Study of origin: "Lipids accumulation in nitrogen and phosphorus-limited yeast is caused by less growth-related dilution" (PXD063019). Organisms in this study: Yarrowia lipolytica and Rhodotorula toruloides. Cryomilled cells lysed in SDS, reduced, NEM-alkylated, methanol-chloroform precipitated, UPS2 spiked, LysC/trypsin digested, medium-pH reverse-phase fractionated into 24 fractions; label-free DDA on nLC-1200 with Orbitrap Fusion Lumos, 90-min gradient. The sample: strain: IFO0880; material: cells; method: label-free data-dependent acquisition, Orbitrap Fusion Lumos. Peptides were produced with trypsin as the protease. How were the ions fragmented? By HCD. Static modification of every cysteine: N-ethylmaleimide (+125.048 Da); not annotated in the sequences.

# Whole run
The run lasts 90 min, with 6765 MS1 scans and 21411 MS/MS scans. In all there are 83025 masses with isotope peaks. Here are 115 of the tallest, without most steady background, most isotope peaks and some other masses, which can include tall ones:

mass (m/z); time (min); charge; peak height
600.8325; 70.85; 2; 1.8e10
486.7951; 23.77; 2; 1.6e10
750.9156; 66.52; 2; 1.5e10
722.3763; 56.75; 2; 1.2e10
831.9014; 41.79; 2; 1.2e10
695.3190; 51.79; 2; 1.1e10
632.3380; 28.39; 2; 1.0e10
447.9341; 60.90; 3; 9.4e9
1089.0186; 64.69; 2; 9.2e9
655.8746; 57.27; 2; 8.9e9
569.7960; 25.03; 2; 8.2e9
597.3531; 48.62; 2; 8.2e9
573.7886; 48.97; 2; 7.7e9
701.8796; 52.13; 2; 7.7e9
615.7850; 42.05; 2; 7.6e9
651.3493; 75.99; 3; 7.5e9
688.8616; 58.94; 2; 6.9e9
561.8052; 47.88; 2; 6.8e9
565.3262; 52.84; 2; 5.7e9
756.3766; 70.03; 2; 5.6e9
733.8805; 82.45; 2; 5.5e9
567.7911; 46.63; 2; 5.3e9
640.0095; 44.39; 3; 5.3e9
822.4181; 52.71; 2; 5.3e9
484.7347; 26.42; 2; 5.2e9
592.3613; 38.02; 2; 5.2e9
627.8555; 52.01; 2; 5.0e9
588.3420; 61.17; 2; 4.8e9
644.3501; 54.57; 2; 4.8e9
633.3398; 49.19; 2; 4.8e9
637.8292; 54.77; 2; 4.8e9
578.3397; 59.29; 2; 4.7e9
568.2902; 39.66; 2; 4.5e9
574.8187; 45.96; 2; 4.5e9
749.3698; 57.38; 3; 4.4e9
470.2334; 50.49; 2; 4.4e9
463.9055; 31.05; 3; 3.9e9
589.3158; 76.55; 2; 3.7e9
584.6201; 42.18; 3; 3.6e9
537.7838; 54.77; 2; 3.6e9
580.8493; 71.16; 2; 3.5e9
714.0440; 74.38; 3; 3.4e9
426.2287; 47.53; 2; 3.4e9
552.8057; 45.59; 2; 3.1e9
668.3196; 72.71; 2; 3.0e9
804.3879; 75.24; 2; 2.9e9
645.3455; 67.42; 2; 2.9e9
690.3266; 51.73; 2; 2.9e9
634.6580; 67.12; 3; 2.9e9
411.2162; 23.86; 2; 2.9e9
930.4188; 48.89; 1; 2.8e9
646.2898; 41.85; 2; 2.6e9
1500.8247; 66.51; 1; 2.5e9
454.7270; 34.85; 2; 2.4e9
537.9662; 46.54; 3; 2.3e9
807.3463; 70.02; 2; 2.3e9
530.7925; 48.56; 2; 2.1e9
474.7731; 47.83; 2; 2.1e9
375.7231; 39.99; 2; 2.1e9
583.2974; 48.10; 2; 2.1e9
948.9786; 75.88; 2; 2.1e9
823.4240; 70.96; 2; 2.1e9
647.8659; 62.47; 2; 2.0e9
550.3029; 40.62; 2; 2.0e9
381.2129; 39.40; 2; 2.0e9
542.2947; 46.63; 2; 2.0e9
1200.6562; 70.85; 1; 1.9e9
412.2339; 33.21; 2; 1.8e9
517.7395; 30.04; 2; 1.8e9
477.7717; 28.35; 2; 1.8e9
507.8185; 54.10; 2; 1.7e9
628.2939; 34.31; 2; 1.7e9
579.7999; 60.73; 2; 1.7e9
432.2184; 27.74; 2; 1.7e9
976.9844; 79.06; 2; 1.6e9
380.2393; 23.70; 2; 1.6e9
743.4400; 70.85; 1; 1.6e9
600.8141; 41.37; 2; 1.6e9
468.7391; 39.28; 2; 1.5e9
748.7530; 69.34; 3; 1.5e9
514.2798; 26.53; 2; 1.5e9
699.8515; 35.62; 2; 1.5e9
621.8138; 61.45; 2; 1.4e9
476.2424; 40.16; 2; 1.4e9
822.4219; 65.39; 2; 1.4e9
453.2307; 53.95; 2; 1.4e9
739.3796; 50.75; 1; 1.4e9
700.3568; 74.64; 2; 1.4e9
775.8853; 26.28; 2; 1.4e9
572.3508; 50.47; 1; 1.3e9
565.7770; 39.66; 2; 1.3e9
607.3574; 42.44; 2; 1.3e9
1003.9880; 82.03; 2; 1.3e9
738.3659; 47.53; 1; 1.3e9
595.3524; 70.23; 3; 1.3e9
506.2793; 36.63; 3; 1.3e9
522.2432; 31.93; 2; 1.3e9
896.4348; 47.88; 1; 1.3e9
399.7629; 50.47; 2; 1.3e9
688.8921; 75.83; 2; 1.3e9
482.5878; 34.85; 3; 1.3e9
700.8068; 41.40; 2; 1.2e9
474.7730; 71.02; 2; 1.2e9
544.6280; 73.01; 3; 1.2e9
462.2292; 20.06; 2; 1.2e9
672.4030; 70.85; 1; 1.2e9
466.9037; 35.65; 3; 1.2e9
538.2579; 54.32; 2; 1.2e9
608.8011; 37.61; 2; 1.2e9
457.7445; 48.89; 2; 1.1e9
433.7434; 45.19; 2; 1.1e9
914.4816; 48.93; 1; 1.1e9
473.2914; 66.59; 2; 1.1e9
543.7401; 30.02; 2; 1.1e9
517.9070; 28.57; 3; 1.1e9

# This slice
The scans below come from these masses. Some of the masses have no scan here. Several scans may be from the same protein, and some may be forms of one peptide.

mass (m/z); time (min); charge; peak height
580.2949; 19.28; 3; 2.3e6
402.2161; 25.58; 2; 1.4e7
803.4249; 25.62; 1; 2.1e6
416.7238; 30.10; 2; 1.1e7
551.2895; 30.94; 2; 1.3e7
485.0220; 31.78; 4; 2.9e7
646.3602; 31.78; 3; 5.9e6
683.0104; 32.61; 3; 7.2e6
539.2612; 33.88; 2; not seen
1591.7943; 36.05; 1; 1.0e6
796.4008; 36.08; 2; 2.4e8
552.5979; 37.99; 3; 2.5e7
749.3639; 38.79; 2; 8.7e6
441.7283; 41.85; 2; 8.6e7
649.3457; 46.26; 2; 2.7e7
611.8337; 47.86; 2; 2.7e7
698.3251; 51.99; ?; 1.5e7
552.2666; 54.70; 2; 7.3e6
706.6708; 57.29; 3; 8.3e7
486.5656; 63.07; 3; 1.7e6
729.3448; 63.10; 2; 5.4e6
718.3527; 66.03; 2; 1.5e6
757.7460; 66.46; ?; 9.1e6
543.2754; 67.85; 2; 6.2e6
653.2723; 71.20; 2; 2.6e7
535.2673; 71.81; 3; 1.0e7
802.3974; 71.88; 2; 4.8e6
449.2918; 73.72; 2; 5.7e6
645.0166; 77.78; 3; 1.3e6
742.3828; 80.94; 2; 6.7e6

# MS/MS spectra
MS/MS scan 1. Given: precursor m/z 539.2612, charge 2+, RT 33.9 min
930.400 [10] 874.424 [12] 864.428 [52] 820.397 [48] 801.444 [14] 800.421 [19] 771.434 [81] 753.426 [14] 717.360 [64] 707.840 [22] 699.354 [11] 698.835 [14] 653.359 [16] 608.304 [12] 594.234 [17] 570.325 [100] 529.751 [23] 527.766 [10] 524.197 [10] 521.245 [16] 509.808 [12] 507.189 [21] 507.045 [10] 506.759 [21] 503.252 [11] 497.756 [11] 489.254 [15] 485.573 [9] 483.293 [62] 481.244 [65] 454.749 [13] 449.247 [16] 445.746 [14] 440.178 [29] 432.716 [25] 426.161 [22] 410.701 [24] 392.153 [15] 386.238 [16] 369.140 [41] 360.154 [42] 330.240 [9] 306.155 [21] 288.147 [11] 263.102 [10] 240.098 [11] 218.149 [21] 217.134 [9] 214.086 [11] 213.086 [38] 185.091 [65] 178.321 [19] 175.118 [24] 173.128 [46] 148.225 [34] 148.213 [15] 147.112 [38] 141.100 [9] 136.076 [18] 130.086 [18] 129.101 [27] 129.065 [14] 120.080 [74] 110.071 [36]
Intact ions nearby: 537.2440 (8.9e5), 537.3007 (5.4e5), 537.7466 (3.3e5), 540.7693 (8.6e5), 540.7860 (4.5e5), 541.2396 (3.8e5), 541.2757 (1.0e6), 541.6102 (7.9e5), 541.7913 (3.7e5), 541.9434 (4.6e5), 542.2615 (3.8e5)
First choice: DPFM[Oxidation]SPPAAK at M+1 (confidence 99%)
Marked peaks: 570.325 y6; 120.080 imm. F; 481.244 y9²⁺; 185.091 a2; 717.360 y7; 483.293 y5; 864.428 y8; 360.154 b3; 213.086 b2; 147.112 y1; 129.101 y1-H2O; 432.716 y8²⁺; 529.751 prec-H2O²⁺; 507.189 b4; 218.149 y2; 506.759 prec-CH4SO²⁺; 130.086 y1-NH3; 386.238 y4; 449.247 y9-CH4SO²⁺; 653.359 y7-CH4SO; 699.354 y7-H2O; 930.400 b9

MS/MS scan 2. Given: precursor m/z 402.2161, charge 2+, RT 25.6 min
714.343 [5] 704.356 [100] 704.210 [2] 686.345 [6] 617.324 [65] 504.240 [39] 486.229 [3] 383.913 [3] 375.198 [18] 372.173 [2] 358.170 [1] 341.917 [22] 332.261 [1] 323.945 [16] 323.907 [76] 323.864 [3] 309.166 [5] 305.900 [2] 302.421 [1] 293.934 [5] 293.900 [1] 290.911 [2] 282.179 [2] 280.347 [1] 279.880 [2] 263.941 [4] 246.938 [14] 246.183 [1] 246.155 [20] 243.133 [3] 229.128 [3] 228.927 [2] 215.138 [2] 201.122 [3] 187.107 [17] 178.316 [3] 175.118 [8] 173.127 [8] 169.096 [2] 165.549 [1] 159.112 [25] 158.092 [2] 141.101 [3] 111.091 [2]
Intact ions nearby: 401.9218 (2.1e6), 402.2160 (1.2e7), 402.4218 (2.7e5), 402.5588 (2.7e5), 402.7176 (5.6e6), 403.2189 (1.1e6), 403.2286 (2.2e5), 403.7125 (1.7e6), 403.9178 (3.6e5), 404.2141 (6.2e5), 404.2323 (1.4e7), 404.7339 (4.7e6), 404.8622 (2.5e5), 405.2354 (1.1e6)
First choice: VSLEEAR (confidence 99%)
Marked peaks: 704.356 y6; 617.324 y5; 504.240 y4; 159.112 a2; 246.155 y2; 375.198 y3; 187.107 b2; 175.118 y1; 173.127 internal-SL-CO; 686.345 y6-H2O; 309.166 y5²⁺; 201.122 internal-SL; 243.133 internal-LE; 229.128 y2-NH3; 486.229 y4-H2O; 215.138 internal-LE-CO; 282.179 b3-H2O; 372.173 internal-LEE; 158.092 y1-NH3; 169.096 b2-H2O; 358.170 y3-NH3

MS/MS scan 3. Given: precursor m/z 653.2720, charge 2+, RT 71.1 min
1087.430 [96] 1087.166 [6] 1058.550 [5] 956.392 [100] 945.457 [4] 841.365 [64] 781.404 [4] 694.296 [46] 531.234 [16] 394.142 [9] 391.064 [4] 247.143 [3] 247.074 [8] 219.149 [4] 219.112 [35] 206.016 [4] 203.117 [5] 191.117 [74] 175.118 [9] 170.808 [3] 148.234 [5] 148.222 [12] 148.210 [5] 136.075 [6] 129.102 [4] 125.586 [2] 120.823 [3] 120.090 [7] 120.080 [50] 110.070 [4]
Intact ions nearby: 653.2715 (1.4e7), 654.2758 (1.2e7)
First choice: AFMDFYCQR (confidence 98%)
Marked peaks: 956.392 y6; 1087.430 y7; 191.117 a2; 841.365 y5; 120.080 imm. F; 694.296 y4; 219.112 b2; 531.234 y3; 175.118 y1; 394.142 internal-FMD; 247.074 internal-MD; 136.075 imm. Y

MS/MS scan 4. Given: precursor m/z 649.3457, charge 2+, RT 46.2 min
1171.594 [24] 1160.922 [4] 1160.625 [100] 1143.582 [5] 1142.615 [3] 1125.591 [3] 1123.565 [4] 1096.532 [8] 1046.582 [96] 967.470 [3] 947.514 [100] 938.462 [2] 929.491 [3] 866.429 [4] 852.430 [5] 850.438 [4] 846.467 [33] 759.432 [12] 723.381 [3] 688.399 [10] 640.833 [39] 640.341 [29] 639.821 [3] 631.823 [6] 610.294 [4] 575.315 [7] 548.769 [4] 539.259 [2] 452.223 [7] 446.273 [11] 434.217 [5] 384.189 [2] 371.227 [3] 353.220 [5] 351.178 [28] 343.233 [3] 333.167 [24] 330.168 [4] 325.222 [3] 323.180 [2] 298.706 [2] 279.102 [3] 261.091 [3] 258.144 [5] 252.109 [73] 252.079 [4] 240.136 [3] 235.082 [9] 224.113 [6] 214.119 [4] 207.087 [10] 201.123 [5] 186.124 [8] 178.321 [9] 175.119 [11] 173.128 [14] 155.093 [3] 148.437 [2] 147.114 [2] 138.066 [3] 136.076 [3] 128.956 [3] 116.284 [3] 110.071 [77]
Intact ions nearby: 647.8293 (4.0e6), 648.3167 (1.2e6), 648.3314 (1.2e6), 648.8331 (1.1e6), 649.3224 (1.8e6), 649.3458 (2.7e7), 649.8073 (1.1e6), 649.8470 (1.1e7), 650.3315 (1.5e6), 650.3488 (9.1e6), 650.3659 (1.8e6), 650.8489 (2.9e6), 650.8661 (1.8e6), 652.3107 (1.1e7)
First choice: HNVTSALESAIR (confidence 99%)
Marked peaks: 947.514 y9; 1160.625 y11; 1046.582 y10; 110.071 imm. H; 252.109 b2; 640.833 prec-NH3²⁺; 846.467 y8; 640.341 prec-H2O²⁺; 351.178 b3; 333.167 b3-H2O; 173.128 internal-VT-CO; 759.432 y7; 446.273 y4; 175.119 y1; 688.399 y6; 235.082 b2-NH3; 186.124 internal-NV-CO; 575.315 y5; 452.223 b4; 224.113 a2; 434.217 b4-H2O; 201.123 internal-VT; 610.294 b6; 1123.565 b11; 214.119 internal-NV; 330.168 internal-LES; 723.381 b7; 1142.615 y11-H2O; 539.259 b5; 323.180 a3

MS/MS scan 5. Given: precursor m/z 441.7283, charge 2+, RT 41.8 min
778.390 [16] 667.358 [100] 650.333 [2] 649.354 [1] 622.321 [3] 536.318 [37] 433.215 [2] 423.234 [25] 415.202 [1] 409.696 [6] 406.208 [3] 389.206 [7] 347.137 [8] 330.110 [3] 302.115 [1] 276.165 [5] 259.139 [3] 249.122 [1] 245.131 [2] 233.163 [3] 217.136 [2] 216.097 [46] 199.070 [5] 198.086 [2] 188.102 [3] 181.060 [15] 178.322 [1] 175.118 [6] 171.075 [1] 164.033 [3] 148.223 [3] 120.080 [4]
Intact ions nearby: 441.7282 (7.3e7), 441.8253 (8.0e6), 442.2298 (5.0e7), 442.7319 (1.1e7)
First choice: SQMLFTR (confidence 99%)
Marked peaks: 667.358 y5; 216.097 b2; 536.318 y4; 423.234 y3; 778.390 y6-NH3; 347.137 b3; 389.206 y6-H2O²⁺; 175.118 y1; 199.070 b2-NH3; 276.165 y2; 120.080 imm. F; 406.208 y3-NH3; 259.139 y2-NH3; 330.110 b3-NH3; 188.102 a2; 433.215 prec-NH3²⁺; 198.086 b2-H2O; 245.131 internal-ML; 650.333 y5-NH3; 217.136 internal-ML-CO; 249.122 internal-FT

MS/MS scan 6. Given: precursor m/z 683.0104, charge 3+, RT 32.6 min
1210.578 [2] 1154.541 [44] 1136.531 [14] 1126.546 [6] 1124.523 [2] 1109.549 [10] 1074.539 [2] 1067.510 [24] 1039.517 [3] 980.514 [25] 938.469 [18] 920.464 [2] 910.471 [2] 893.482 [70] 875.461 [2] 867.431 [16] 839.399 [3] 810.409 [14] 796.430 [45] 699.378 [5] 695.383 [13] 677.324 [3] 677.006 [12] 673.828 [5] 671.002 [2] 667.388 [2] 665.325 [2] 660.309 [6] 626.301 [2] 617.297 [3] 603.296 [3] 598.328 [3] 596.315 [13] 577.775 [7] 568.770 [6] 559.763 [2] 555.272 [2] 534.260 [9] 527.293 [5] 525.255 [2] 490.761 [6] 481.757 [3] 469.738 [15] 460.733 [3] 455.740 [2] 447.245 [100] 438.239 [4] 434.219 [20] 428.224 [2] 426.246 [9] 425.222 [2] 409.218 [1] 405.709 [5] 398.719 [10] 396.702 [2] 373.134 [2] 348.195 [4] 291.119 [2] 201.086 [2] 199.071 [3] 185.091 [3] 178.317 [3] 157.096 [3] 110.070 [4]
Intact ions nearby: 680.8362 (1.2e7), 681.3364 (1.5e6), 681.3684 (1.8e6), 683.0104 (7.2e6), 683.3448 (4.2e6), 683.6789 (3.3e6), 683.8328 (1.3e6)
First choice: RPSSPAVDGAESPPTATPGPR (confidence 99%)
Marked peaks: 447.245 y9²⁺; 893.482 y9; 796.430 y8; 1154.541 b12; 980.514 y10; 1067.510 b11; 434.219 b9²⁺; 938.469 b10; 867.431 b9; 469.738 b10²⁺; 1136.531 b12-H2O; 810.409 b8; 596.315 b6; 695.383 b7; 677.006 prec-H2O³⁺; 1109.549 y11; 398.719 y8²⁺; 534.260 b11²⁺; 426.246 y4; 577.775 b12²⁺; 490.761 y10²⁺; 568.770 b12-H2O²⁺; 1126.546 a12; 527.293 y5; 405.709 b8²⁺; 699.378 y7; 438.239 y9-H2O²⁺; 348.195 b7²⁺; 157.096 internal-PS-CO; 460.733 b10-H2O²⁺; 481.757 y10-H2O²⁺; 598.328 y6; 617.297 b13-H2O²⁺; 1039.517 a11; 185.091 internal-PS; 667.388 a7; 428.224 b4; 373.134 internal-DGAE; 920.464 b10-H2O; 910.471 a10; 626.301 b13²⁺; 201.086 internal-AE; 525.255 b11-H2O²⁺; 396.702 b8-H2O²⁺; 409.218 y4-NH3

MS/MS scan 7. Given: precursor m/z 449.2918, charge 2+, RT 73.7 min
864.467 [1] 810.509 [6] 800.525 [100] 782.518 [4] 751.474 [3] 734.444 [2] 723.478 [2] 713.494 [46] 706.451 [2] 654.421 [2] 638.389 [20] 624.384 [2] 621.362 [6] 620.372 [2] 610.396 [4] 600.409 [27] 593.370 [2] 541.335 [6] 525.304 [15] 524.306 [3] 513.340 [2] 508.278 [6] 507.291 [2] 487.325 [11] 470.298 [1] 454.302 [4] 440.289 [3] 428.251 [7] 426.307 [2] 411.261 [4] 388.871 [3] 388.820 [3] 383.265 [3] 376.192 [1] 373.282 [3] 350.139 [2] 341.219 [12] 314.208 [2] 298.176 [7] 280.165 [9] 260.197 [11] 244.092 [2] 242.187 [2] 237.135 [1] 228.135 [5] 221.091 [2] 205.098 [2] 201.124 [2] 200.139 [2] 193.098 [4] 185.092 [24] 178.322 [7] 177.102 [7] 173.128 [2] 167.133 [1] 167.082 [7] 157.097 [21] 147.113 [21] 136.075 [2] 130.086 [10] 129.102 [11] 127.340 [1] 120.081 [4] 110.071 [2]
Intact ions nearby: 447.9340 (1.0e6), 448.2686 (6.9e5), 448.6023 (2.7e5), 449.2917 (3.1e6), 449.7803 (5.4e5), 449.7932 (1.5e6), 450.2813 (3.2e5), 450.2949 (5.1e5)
First choice: PSLLNILK (confidence 99%)
Marked peaks: 800.525 y7; 713.494 y6; 600.409 y5; 185.092 b2; 147.113 y1; 157.097 a2; 638.389 b6; 525.304 b5; 341.219 internal-LLN; 129.102 y1-H2O; 487.325 y4; 260.197 y2; 130.086 y1-NH3; 280.165 b3-H2O; 298.176 b3; 167.082 b2-H2O; 428.251 internal-SLLN; 508.278 b5-NH3; 621.362 b6-NH3; 228.135 internal-LN; 454.302 internal-LLNI; 610.396 a6; 411.261 b4; 782.518 y7-H2O; 383.265 a4; 751.474 b7; 440.289 prec-H2O²⁺; 373.282 y3; 201.124 internal-SL; 620.372 b6-H2O; 507.291 b5-H2O; 723.478 a7; 242.187 y2-H2O; 734.444 b7-NH3; 314.208 internal-SLL; 200.139 internal-LN-CO; 173.128 internal-SL-CO; 470.298 y4-NH3

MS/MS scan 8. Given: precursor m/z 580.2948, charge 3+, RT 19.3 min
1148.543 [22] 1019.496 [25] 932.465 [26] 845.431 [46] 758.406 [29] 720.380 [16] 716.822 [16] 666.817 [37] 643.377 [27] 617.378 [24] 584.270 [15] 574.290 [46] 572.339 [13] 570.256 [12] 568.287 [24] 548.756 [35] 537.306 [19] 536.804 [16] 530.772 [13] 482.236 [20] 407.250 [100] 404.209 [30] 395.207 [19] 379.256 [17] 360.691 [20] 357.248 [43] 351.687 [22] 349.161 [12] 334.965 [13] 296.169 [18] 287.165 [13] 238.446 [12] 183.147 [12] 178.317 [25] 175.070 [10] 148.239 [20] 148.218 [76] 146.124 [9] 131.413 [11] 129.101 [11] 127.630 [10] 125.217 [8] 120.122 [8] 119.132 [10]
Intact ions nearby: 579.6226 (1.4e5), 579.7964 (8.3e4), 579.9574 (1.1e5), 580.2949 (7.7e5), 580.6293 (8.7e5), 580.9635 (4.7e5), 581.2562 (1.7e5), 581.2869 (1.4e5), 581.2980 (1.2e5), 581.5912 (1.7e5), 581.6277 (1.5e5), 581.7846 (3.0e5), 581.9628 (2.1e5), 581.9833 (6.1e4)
First choice: RLHPSESSSDASQPLK (confidence 99%)
Marked peaks: 407.250 b3; 574.290 prec-H2O³⁺; 845.431 y8; 357.248 y3; 666.817 y13²⁺; 548.756 b10²⁺; 404.209 b7²⁺; 758.406 y7; 643.377 y6; 932.465 y9; 1019.496 y10; 351.687 b6-H2O²⁺; 1148.543 y11; 482.236 b9-H2O²⁺; 360.691 b6²⁺; 395.207 b7-H2O²⁺; 296.169 b5²⁺; 379.256 a3; 720.380 b6; 584.270 b11²⁺; 572.339 y5; 287.165 b5-H2O²⁺; 129.101 y1-H2O; 175.070 internal-SS

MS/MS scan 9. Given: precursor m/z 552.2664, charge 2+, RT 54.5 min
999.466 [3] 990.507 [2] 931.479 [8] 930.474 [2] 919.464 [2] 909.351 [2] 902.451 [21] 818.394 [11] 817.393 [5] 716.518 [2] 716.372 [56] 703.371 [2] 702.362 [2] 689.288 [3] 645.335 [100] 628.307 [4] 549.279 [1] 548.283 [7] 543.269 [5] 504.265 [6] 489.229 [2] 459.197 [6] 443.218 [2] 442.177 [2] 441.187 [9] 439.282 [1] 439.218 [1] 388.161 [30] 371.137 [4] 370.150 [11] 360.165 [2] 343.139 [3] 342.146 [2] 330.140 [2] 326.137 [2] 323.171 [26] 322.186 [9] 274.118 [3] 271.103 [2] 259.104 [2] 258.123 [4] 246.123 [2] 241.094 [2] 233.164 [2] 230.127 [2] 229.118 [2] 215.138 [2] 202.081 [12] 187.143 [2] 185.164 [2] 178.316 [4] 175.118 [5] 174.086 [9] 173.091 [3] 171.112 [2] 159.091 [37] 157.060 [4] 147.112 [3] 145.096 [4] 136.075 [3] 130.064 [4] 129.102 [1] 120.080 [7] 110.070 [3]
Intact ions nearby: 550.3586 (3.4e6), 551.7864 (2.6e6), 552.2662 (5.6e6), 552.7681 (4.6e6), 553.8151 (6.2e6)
First choice: NSWAPPEFR (confidence 99%)
Marked peaks: 645.335 y5; 716.372 y6; 159.091 imm. W; 388.161 b3; 323.171 y5²⁺; 902.451 y7; 202.081 b2; 370.150 b3-H2O; 441.187 b4-H2O; 174.086 a2; 322.186 y2; 548.283 y4; 120.080 imm. F; 459.197 b4; 175.118 y1; 258.123 internal-WA; 371.137 b3-NH3; 628.307 y5-NH3; 274.118 internal-SW; 230.127 internal-WA-CO; 442.177 b4-NH3; 443.218 y7-NH3²⁺; 246.123 internal-SW-CO; 360.165 a3

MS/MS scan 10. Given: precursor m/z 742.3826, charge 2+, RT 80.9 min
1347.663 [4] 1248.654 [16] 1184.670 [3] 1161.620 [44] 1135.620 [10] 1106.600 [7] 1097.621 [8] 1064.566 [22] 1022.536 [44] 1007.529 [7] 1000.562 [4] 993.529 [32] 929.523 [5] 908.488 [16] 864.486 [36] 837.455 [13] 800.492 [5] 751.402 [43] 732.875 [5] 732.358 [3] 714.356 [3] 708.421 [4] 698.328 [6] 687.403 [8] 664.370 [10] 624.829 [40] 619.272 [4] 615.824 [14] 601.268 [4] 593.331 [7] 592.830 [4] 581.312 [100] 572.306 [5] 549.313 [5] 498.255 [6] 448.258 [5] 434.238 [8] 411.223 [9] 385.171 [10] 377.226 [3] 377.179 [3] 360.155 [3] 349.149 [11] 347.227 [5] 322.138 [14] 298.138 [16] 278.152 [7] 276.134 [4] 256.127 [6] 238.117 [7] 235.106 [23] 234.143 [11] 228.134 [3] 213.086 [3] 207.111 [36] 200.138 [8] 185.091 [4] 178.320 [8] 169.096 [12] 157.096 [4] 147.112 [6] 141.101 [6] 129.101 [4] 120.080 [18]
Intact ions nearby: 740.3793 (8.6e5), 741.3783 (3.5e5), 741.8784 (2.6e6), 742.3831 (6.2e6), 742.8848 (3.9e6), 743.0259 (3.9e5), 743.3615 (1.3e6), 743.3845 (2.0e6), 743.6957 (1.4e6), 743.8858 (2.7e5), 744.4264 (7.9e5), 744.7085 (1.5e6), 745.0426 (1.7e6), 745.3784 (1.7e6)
First choice: FSNINAEFLAVMK (confidence 99%)
Marked peaks: 1022.536 y9; 207.111 a2; 235.106 b2; 120.080 imm. F; 908.488 y8; 837.455 y7; 349.149 b3; 1135.620 y10; 278.152 y2; 147.112 y1; 448.258 y4; 708.421 y6; 129.101 y1-H2O; 377.226 y3
Likely interfering peptide: SFSPAEISAM[Oxidation]VLSK, charge 2, m/z 741.88; its peaks: 234.143 y2; 322.138 b3; 347.227 y3; 593.331 y5; 619.272 b6; 664.370 y6; 732.358 b7; 751.402 y7; 864.486 y8; 993.529 y9; 1064.566 y10; 1161.620 y11; 1248.654 y12

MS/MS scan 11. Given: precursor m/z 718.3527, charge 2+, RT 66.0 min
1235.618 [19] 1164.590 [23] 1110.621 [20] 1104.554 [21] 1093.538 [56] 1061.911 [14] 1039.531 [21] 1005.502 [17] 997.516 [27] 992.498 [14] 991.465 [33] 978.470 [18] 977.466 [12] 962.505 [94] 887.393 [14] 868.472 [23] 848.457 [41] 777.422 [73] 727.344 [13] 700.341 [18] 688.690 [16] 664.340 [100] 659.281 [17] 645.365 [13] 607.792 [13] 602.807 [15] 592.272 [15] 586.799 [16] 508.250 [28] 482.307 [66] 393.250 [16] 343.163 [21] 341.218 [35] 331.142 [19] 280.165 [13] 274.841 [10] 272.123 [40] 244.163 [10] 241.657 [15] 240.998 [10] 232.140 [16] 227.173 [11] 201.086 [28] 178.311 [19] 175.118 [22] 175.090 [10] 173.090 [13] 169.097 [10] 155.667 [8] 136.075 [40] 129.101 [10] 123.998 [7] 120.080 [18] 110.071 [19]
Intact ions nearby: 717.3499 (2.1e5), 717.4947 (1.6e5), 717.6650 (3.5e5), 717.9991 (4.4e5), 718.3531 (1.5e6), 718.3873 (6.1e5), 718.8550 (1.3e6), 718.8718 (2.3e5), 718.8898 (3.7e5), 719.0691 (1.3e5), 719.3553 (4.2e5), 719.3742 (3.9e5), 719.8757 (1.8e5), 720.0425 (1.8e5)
First choice: AEAAMNAIGVFEGR (confidence 99%)
Marked peaks: 664.340 y6; 962.505 y9; 777.422 y7; 1093.538 y10; 848.457 y8; 272.123 b3; 341.218 internal-AIGV; 508.250 y4; 201.086 b2; 1164.590 y11; 175.118 y1; 343.163 b4; 1235.618 y12; 120.080 imm. F; 659.281 b7; 232.140 y2; 173.090 a2

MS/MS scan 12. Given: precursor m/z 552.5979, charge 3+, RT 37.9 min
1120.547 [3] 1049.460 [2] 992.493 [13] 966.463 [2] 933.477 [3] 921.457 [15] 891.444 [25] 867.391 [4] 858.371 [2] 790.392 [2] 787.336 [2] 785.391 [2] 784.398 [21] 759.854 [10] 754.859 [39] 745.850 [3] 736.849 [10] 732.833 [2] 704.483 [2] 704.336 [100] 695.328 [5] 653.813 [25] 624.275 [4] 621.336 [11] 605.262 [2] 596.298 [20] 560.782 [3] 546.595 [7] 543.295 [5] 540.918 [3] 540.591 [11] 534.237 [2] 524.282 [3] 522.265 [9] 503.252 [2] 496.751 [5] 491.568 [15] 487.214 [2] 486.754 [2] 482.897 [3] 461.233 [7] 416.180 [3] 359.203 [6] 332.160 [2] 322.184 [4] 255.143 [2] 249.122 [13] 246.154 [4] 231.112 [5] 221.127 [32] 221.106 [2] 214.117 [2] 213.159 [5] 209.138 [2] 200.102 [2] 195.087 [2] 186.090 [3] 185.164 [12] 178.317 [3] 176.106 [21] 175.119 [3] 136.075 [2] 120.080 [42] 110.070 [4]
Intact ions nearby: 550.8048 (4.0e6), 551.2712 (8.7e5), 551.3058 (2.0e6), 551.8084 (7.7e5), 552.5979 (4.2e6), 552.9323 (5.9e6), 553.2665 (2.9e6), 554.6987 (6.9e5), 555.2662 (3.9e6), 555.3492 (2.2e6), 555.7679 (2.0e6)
First choice: FTTDAQAHYVYSPR (confidence 99%)
Marked peaks: 704.336 y12²⁺; 120.080 imm. F; 754.859 y13²⁺; 221.127 a2; 653.813 y11²⁺; 784.398 y6; 596.298 y10²⁺; 921.457 y7; 992.493 y8; 249.122 b2; 621.336 y5; 522.265 y4; 546.595 prec-H2O³⁺; 461.233 y7²⁺; 359.203 y3; 231.112 b2-H2O; 695.328 y12-H2O²⁺; 496.751 y8²⁺; 110.070 imm. H; 745.850 y13-H2O²⁺; 1120.547 y9; 560.782 y9²⁺; 175.119 y1; 416.180 internal-TDAQ; 332.160 b3-H2O; 136.075 imm. Y; 255.143 y2-NH3; 200.102 internal-AQ

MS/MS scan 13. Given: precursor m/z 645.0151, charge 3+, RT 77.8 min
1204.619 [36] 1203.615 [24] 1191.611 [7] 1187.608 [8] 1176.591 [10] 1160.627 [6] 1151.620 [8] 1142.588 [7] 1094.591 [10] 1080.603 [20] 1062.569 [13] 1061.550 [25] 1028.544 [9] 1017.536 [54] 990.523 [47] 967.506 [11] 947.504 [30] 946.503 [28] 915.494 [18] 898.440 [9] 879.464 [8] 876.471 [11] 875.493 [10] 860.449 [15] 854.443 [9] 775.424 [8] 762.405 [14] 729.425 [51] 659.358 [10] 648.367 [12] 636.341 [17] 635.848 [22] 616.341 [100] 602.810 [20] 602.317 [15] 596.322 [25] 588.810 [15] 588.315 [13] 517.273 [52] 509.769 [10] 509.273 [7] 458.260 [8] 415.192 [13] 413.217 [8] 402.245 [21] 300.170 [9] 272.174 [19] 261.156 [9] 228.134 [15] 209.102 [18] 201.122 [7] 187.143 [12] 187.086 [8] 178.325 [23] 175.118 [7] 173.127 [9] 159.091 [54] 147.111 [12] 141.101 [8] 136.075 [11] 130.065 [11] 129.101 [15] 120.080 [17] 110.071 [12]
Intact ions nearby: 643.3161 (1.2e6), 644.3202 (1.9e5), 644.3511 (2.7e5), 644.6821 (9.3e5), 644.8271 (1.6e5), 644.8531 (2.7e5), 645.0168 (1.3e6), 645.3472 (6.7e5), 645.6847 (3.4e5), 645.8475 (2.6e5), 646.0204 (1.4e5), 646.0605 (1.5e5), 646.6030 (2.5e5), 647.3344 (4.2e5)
First choice: LSTRPIYDAWLVDINR at M+1 (confidence 99%)
Marked peaks: 616.341 y5; 1017.536 b9; 159.091 imm. W; 517.273 y4; 729.425 y6; 1204.619 b10+i; 947.504 b8+i; 946.503 b8; 1203.615 b10; 402.245 y3; 272.174 internal-WL-CO; 915.494 y7; 602.317 b10²⁺; 228.134 internal-IN; 136.075 imm. Y; 173.127 a2; 300.170 internal-WL; 879.464 b15²⁺; 458.260 y7²⁺; 509.273 b9²⁺; 175.118 y1; 201.122 b2

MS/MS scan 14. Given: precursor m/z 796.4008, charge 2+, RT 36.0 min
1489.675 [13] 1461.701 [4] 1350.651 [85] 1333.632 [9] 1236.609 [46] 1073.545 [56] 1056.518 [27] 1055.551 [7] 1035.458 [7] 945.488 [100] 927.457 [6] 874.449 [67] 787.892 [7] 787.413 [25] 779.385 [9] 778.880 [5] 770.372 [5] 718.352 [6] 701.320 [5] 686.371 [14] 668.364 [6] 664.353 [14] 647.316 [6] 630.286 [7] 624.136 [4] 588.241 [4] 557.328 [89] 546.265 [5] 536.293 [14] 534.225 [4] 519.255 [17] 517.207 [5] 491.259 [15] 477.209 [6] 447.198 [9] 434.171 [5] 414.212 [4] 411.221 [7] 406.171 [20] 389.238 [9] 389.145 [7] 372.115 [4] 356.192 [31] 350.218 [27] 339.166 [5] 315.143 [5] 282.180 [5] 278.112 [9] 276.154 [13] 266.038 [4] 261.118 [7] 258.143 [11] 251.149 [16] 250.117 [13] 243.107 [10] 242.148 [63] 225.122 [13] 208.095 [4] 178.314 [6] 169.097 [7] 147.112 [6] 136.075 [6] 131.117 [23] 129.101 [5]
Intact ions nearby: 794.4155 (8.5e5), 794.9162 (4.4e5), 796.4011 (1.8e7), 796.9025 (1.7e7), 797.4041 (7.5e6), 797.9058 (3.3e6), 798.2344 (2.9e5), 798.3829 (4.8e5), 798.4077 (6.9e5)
First choice: LQNYQASTEPAIEK (confidence 99%)
Marked peaks: 945.488 y9; 557.328 y5; 1350.651 y12; 874.449 y8; 242.148 b2; 1073.545 y10; 1236.609 y11; 356.192 b3; 1056.518 y10-NH3; 787.413 y7; 406.171 internal-QNY; 519.255 b4; 491.259 a4; 686.371 y6; 225.122 b2-NH3; 276.154 y2; 250.117 internal-NY-CO; 258.143 y2-H2O; 243.107 internal-QN; 389.238 y3; 278.112 internal-NY; 1333.632 y12-NH3; 787.892 prec-NH3²⁺; 411.221 internal-EPAI; 630.286 b5-NH3; 169.097 internal-PA; 136.075 imm. Y; 477.209 internal-NYQA; 718.352 b6; 668.364 y6-H2O; 647.316 b5; 147.112 y1; 282.180 internal-PAI; 701.320 b6-NH3; 339.166 b3-NH3; 129.101 y1-H2O

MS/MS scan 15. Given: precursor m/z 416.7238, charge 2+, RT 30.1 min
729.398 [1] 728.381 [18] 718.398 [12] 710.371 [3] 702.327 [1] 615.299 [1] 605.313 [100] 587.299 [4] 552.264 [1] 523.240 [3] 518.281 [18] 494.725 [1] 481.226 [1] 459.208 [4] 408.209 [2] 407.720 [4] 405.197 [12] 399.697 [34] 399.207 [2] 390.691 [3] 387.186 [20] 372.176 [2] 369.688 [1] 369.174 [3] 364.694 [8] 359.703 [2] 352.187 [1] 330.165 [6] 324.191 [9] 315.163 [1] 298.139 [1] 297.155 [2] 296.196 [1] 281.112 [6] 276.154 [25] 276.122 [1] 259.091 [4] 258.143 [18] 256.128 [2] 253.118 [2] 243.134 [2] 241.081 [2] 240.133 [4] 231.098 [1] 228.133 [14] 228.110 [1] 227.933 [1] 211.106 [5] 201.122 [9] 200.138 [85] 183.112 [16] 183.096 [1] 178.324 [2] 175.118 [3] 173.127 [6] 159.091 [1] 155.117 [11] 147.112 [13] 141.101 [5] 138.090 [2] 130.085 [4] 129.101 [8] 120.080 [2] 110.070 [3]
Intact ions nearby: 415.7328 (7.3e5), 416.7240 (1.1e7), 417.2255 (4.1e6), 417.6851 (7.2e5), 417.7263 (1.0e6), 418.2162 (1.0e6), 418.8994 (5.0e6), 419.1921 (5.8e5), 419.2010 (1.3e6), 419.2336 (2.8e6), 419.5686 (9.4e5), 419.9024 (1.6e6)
First choice: NLSLEEK (confidence 95%)
Marked peaks: 605.313 y5; 200.138 a2; 276.154 y2; 387.186 y3-H2O; 518.281 y4; 258.143 y2-H2O; 183.112 internal-LS-H2O; 228.133 b2; 147.112 y1; 405.197 y3; 718.398 y6; 201.122 internal-LS; 129.101 y1-H2O; 173.127 internal-LS-CO; 330.165 internal-SLE; 211.106 b2-NH3; 130.085 y1-NH3; 587.299 y5-H2O; 259.091 internal-EE; 459.208 internal-SLEE; 407.720 prec-H2O²⁺; 408.209 prec-NH3²⁺; 241.081 internal-EE-H2O; 359.703 y6²⁺; 297.155 b3-H2O; 243.134 internal-LE; 372.176 internal-LEE; 315.163 b3; 298.139 b3-NH3; 231.098 internal-EE-CO

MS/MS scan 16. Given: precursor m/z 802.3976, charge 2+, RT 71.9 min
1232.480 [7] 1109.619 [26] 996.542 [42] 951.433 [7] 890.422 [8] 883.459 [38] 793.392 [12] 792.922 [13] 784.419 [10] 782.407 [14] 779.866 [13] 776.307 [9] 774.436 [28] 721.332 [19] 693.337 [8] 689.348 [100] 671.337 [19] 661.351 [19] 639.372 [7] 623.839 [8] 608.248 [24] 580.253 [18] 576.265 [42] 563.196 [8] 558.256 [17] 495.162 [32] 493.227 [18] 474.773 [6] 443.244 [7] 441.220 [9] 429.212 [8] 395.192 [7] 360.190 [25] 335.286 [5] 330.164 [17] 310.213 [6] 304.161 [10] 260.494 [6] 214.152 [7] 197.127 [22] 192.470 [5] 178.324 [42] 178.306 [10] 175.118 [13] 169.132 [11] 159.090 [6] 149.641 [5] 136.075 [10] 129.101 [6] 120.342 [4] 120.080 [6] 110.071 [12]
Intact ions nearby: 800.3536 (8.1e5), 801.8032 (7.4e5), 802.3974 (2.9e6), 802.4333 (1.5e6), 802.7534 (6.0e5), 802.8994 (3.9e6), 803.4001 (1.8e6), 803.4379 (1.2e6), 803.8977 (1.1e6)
First choice: CEHLITELVHER (confidence 99%)
Marked peaks: 996.542 y8; 883.459 y7; 495.162 b3; 1109.619 y9; 608.248 b4; 721.332 b5; 580.253 a4; 782.407 y6; 175.118 y1; 110.071 imm. H; 793.392 prec-H2O²⁺; 304.161 y2; 441.220 y3; 623.839 y10²⁺; 693.337 a5; 951.433 b7

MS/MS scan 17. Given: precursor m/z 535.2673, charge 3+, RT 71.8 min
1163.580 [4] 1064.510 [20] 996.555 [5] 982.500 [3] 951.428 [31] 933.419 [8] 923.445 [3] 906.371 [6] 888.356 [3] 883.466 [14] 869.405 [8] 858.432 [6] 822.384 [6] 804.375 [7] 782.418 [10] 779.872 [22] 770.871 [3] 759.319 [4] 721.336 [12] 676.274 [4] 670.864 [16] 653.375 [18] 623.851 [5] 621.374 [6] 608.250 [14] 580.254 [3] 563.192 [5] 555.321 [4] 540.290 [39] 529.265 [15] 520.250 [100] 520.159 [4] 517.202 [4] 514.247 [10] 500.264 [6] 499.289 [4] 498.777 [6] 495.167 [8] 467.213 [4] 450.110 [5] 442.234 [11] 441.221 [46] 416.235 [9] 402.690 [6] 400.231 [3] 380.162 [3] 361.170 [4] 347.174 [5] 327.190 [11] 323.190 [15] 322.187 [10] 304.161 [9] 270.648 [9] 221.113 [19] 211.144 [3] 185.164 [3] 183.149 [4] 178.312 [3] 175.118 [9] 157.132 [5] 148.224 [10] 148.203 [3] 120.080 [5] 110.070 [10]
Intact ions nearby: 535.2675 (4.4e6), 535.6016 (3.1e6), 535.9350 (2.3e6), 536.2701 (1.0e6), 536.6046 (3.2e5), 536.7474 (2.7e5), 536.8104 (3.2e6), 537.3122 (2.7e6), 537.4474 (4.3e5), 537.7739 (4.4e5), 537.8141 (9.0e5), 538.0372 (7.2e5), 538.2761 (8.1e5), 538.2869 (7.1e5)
The same neutral mass as scan 16, in a different charge state and at about the same time. The peaks in common include that scan's b7, y1, y2, y3, y6, y7, y8 and y10²⁺.
First choice: CEHLITELVHER (confidence 99%)
Marked peaks: 441.221 y3; 540.290 y4; 951.428 b7; 1064.510 b8; 221.113 y3²⁺; 653.375 y5; 529.265 prec-H2O³⁺; 608.250 b4; 883.466 y7; 721.336 b5; 442.234 y7²⁺; 327.190 y5²⁺; 110.070 imm. H; 782.418 y6; 270.648 y4²⁺; 175.118 y1; 304.161 y2; 416.235 y10³⁺; 495.167 b3; 933.419 b7-H2O; 804.375 b6-H2O; 498.777 y8²⁺; 822.384 b6; 402.690 b6-H2O²⁺; 623.851 y10²⁺; 996.555 y8; 555.321 y9²⁺; 361.170 b5²⁺; 1163.580 b9; 467.213 b7-H2O²⁺; 580.254 a4

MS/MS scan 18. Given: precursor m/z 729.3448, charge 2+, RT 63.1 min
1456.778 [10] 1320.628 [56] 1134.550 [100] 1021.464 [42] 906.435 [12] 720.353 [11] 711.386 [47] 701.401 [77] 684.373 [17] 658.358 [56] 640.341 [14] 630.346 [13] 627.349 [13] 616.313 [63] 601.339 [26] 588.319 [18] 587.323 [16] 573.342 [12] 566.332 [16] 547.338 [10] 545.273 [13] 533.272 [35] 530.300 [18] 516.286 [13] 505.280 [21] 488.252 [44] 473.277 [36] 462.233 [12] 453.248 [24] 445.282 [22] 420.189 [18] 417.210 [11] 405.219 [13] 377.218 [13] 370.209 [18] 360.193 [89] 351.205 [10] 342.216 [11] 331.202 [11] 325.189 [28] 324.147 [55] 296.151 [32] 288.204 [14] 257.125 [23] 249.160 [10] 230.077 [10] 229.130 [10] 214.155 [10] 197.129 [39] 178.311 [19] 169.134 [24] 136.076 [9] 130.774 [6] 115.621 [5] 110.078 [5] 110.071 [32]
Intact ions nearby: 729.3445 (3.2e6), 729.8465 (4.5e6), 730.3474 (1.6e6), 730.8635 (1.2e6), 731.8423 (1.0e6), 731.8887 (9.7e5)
First choice: HWLDETMQELR (confidence 99%)
Marked peaks: 1134.550 y9; 1320.628 y10; 324.147 b2; 1021.464 y8; 110.071 imm. H; 296.151 a2; 288.204 y2; 906.435 y7

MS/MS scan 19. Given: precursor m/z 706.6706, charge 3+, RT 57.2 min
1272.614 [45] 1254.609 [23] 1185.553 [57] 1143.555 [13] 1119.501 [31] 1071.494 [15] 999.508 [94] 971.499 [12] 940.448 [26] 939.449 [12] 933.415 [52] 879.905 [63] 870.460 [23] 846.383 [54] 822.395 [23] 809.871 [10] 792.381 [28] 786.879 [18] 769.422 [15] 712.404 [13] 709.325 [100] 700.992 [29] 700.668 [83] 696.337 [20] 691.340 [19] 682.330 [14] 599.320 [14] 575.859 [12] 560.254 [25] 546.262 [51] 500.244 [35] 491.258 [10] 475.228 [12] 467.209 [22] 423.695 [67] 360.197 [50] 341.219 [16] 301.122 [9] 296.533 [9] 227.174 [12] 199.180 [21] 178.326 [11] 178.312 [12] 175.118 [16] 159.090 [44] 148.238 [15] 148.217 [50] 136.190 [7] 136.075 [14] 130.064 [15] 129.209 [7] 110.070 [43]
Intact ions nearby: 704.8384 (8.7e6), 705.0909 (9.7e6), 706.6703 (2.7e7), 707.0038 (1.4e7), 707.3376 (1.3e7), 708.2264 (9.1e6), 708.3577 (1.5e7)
First choice: RVEDVLGTEWSHYADGQR (confidence 99%)
Marked peaks: 709.325 y6; 999.508 b9; 700.668 prec-H2O³⁺; 423.695 y7²⁺; 879.905 b15²⁺; 846.383 y7; 933.415 y8; 546.262 y5; 360.197 y3; 1272.614 b11; 159.090 imm. W; 110.070 imm. H; 500.244 b4; 1119.501 y9; 700.992 prec-NH3³⁺; 560.254 y9²⁺; 870.460 b8; 822.395 b14²⁺; 1254.609 b11-H2O; 467.209 y8²⁺; 696.337 b12-H2O²⁺; 786.879 b13²⁺; 175.118 y1; 769.422 b7; 136.075 imm. Y; 599.320 b5; 712.404 b6; 475.228 y4; 809.871 y14²⁺; 491.258 b9-H2O²⁺

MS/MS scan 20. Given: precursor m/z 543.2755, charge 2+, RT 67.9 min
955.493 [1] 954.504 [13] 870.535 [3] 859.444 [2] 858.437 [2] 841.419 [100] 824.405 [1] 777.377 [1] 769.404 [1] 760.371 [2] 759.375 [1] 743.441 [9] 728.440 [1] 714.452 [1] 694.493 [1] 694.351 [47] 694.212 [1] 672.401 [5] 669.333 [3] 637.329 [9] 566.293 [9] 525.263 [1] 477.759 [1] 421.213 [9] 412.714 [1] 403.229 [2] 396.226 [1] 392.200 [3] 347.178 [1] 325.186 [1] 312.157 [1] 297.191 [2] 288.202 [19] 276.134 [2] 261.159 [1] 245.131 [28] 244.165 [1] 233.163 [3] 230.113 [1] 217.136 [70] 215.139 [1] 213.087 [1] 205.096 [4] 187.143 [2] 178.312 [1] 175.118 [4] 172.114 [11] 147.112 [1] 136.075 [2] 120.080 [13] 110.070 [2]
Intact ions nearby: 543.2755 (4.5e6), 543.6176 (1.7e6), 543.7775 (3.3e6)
First choice: MLFGAYDLR (confidence 99%)
Marked peaks: 841.419 y7; 217.136 a2; 694.351 y6; 245.131 b2; 288.202 y2; 954.504 y8; 120.080 imm. F; 637.329 y5; 421.213 y7²⁺; 566.293 y4; 175.118 y1; 205.096 internal-FG; 392.200 b3; 233.163 internal-LF-CO; 403.229 y3; 276.134 internal-FGA; 136.075 imm. Y; 477.759 y8²⁺; 261.159 internal-LF

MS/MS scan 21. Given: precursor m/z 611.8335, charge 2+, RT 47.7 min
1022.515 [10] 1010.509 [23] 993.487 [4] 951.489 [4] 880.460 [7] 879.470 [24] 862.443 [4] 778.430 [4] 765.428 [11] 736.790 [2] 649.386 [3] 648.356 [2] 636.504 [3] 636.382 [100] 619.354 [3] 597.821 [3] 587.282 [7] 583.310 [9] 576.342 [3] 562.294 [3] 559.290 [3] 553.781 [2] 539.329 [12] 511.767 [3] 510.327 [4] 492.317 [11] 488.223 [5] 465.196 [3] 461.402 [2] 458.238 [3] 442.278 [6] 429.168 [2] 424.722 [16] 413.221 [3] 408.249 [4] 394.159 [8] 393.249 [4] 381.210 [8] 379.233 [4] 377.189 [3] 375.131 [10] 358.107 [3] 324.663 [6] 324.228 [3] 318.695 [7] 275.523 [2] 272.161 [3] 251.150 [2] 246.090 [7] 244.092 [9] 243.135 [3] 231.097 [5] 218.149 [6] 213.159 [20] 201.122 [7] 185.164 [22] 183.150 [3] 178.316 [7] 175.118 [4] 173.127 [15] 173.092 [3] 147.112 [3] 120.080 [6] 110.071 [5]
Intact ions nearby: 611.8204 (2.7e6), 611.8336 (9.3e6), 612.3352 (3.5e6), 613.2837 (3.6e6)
First choice: VLMNEPPPGIR (confidence 99%)
Marked peaks: 636.382 y6; 879.470 y8; 1010.509 y9; 185.164 a2; 213.159 b2; 539.329 y5; 765.428 y7; 375.131 internal-MNE; 244.092 internal-NE; 587.282 b5; 246.090 internal-MN; 318.695 y6²⁺; 442.278 y4; 175.118 y1; 862.443 y8-NH3; 993.487 y9-NH3; 619.354 y6-NH3; 562.294 y10²⁺; 559.290 a5; 458.238 b4; 553.781 y10-NH3²⁺

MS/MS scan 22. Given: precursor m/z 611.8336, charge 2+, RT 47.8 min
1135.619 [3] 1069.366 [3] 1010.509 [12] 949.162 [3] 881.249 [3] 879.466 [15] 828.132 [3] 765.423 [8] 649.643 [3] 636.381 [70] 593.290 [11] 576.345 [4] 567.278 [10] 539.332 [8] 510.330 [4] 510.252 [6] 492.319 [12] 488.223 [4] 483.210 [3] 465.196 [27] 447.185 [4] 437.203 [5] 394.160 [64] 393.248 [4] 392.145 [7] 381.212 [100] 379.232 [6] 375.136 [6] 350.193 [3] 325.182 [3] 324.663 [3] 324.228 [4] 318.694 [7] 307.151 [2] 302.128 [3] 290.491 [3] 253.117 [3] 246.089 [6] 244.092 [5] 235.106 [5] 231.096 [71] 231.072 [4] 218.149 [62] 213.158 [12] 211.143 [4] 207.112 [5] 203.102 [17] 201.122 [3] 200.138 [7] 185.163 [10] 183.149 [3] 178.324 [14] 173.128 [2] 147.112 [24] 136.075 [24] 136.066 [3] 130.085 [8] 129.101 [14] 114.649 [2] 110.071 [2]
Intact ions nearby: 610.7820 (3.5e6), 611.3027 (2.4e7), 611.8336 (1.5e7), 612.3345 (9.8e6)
Same precursor as scan 21 and at about the same time. Recurring here: scan 21's b2, y5, y6, y6²⁺, y7, y8 and y9.
First choice: VLMNEPPPGIR (confidence 98%)
Marked peaks: 636.381 y6; 879.466 y8; 1010.509 y9; 213.158 b2; 185.163 a2; 539.332 y5; 765.423 y7; 318.694 y6²⁺

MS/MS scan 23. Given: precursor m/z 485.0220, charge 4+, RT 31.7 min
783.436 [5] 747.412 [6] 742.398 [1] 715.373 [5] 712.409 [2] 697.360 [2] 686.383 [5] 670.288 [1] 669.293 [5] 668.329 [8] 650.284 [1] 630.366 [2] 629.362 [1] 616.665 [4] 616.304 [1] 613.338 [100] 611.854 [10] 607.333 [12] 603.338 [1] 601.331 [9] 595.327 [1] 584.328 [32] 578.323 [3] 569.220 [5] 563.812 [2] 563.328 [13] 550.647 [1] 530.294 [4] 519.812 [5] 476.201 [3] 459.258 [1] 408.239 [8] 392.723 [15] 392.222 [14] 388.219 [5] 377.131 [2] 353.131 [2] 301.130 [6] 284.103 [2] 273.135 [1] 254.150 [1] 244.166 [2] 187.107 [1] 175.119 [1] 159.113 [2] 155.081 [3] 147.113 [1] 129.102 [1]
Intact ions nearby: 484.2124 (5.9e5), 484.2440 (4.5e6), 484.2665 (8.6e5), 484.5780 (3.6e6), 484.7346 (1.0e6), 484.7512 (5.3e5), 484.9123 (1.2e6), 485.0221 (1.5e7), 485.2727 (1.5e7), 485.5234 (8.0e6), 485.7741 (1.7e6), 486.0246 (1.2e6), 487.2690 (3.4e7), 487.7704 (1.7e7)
First choice: VSTRPSSPSGLRPLQQAR (confidence 90%)
Marked peaks: 613.338 b12²⁺; 584.328 y16³⁺; 563.328 y10²⁺; 611.854 y11²⁺; 408.239 y11³⁺; 747.412 y14²⁺; 715.373 b7; 519.812 y9²⁺; 159.113 a2; 712.409 y6; 697.360 b7-H2O; 603.338 y11-NH3²⁺; 187.107 b2; 175.119 y1; 550.647 y15³⁺

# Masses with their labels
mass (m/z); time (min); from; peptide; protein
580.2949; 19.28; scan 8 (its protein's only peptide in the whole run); RLHPSESSSDASQPLK; S-adenosyl-L-methionine-dependent methyltransferase (A0A0K3CKT3) (rests on one peptide)
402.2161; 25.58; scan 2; VSLEEAR; BY PROTMAP: gi|342319447|gb|EGU11395.1| DEAH box polypeptide 36 [Rhodotorula glutinis ATCC 204091] (A0A0K3CT09)
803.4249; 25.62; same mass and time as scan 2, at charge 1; VSLEEAR; BY PROTMAP: gi|342319447|gb|EGU11395.1| DEAH box polypeptide 36 [Rhodotorula glutinis ATCC 204091] (A0A0K3CT09)
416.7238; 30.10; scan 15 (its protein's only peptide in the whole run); NLSLEEK; Ribosome biogenesis protein NOP53 (A0A0K3CAE7) (rests on one peptide)
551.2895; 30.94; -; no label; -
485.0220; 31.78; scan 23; VSTRPSSPSGLRPLQQAR; BY PROTMAP: gi|342319447|gb|EGU11395.1| DEAH box polypeptide 36 [Rhodotorula glutinis ATCC 204091] (A0A0K3CT09)
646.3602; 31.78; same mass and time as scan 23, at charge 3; VSTRPSSPSGLRPLQQAR; BY PROTMAP: gi|342319447|gb|EGU11395.1| DEAH box polypeptide 36 [Rhodotorula glutinis ATCC 204091] (A0A0K3CT09)
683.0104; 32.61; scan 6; RPSSPAVDGAESPPTATPGPR; Dynein heavy chain, cytoplasmic (A0A0K3CAS4)
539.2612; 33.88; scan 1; DPFM[Oxidation]SPPAAK at M+1; BY PROTMAP: gi|342319447|gb|EGU11395.1| DEAH box polypeptide 36 [Rhodotorula glutinis ATCC 204091] (A0A0K3CT09)
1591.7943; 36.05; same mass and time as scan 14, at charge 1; LQNYQASTEPAIEK; BY PROTMAP: gi|342319447|gb|EGU11395.1| DEAH box polypeptide 36 [Rhodotorula glutinis ATCC 204091] (A0A0K3CT09)
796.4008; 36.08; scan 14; LQNYQASTEPAIEK; BY PROTMAP: gi|342319447|gb|EGU11395.1| DEAH box polypeptide 36 [Rhodotorula glutinis ATCC 204091] (A0A0K3CT09)
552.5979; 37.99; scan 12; FTTDAQAHYVYSPR; Dynein heavy chain, cytoplasmic (A0A0K3CAS4)
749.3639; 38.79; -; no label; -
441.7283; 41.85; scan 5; SQMLFTR; BY PROTMAP: gi|342319447|gb|EGU11395.1| DEAH box polypeptide 36 [Rhodotorula glutinis ATCC 204091] (A0A0K3CT09)
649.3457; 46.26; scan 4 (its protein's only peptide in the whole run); HNVTSALESAIR; BY PROTMAP: gi|472586515|gb|EMS24034.1| spindle pole body component Alp6 [Rhodosporidium toruloides NP11] gi|647397918|emb|CDR41343.1| RHTO0S06e00936g1_1 [Rhodosporidium toruloides] (A0A0K3C825) (rests on one peptide)
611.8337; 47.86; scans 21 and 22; VLMNEPPPGIR; Dynein heavy chain, cytoplasmic (A0A0K3CAS4)
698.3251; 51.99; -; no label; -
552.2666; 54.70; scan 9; NSWAPPEFR; BY PROTMAP: gi|342319447|gb|EGU11395.1| DEAH box polypeptide 36 [Rhodotorula glutinis ATCC 204091] (A0A0K3CT09)
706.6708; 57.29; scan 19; RVEDVLGTEWSHYADGQR; Dynein heavy chain, cytoplasmic (A0A0K3CAS4)
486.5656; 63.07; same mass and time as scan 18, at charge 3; HWLDETMQELR; BY PROTMAP: gi|342319447|gb|EGU11395.1| DEAH box polypeptide 36 [Rhodotorula glutinis ATCC 204091] (A0A0K3CT09)
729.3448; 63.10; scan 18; HWLDETMQELR; BY PROTMAP: gi|342319447|gb|EGU11395.1| DEAH box polypeptide 36 [Rhodotorula glutinis ATCC 204091] (A0A0K3CT09)
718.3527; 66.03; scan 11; AEAAMNAIGVFEGR; Dynein heavy chain, cytoplasmic (A0A0K3CAS4)
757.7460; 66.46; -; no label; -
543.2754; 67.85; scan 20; MLFGAYDLR; BY PROTMAP: gi|342319447|gb|EGU11395.1| DEAH box polypeptide 36 [Rhodotorula glutinis ATCC 204091] (A0A0K3CT09)
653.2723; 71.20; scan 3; AFMDFYCQR; BY PROTMAP: gi|342319447|gb|EGU11395.1| DEAH box polypeptide 36 [Rhodotorula glutinis ATCC 204091] (A0A0K3CT09)
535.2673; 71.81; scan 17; CEHLITELVHER; Dynein heavy chain, cytoplasmic (A0A0K3CAS4)
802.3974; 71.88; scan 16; CEHLITELVHER; Dynein heavy chain, cytoplasmic (A0A0K3CAS4)
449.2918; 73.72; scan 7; PSLLNILK; BY PROTMAP: gi|342319447|gb|EGU11395.1| DEAH box polypeptide 36 [Rhodotorula glutinis ATCC 204091] (A0A0K3CT09)
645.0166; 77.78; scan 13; LSTRPIYDAWLVDINR at M+1; Dynein heavy chain, cytoplasmic (A0A0K3CAS4)
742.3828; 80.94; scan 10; FSNINAEFLAVMK; Dynein heavy chain, cytoplasmic (A0A0K3CAS4)

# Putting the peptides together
- Scans 1, 2, 3, 5, 7, 9, 14, 18, 20 and 23: 10 peptides of BY PROTMAP: gi|342319447|gb|EGU11395.1| DEAH box polypeptide 36 [Rhodotorula glutinis ATCC 204091] (FGENESH: predicted gene_13.27, A0A0K3CT09). These scans cover residues 281-296, 481-501, 717-727, 1043-1052, 1060-1068, 1105-1112, 1252-1260 and 1389-1406 of its 2277 residues.
- Scans 6, 10, 11, 12, 13, 16, 17, 19, 21 and 22: 8 peptides of Dynein heavy chain, cytoplasmic (FGENESH: predicted gene_1.107, A0A0K3CAS4). These scans cover residues 5-25, 697-714, 726-741, 1328-1341, 1620-1632, 1855-1866, 2810-2823 and 4160-4170 of its 4364 residues.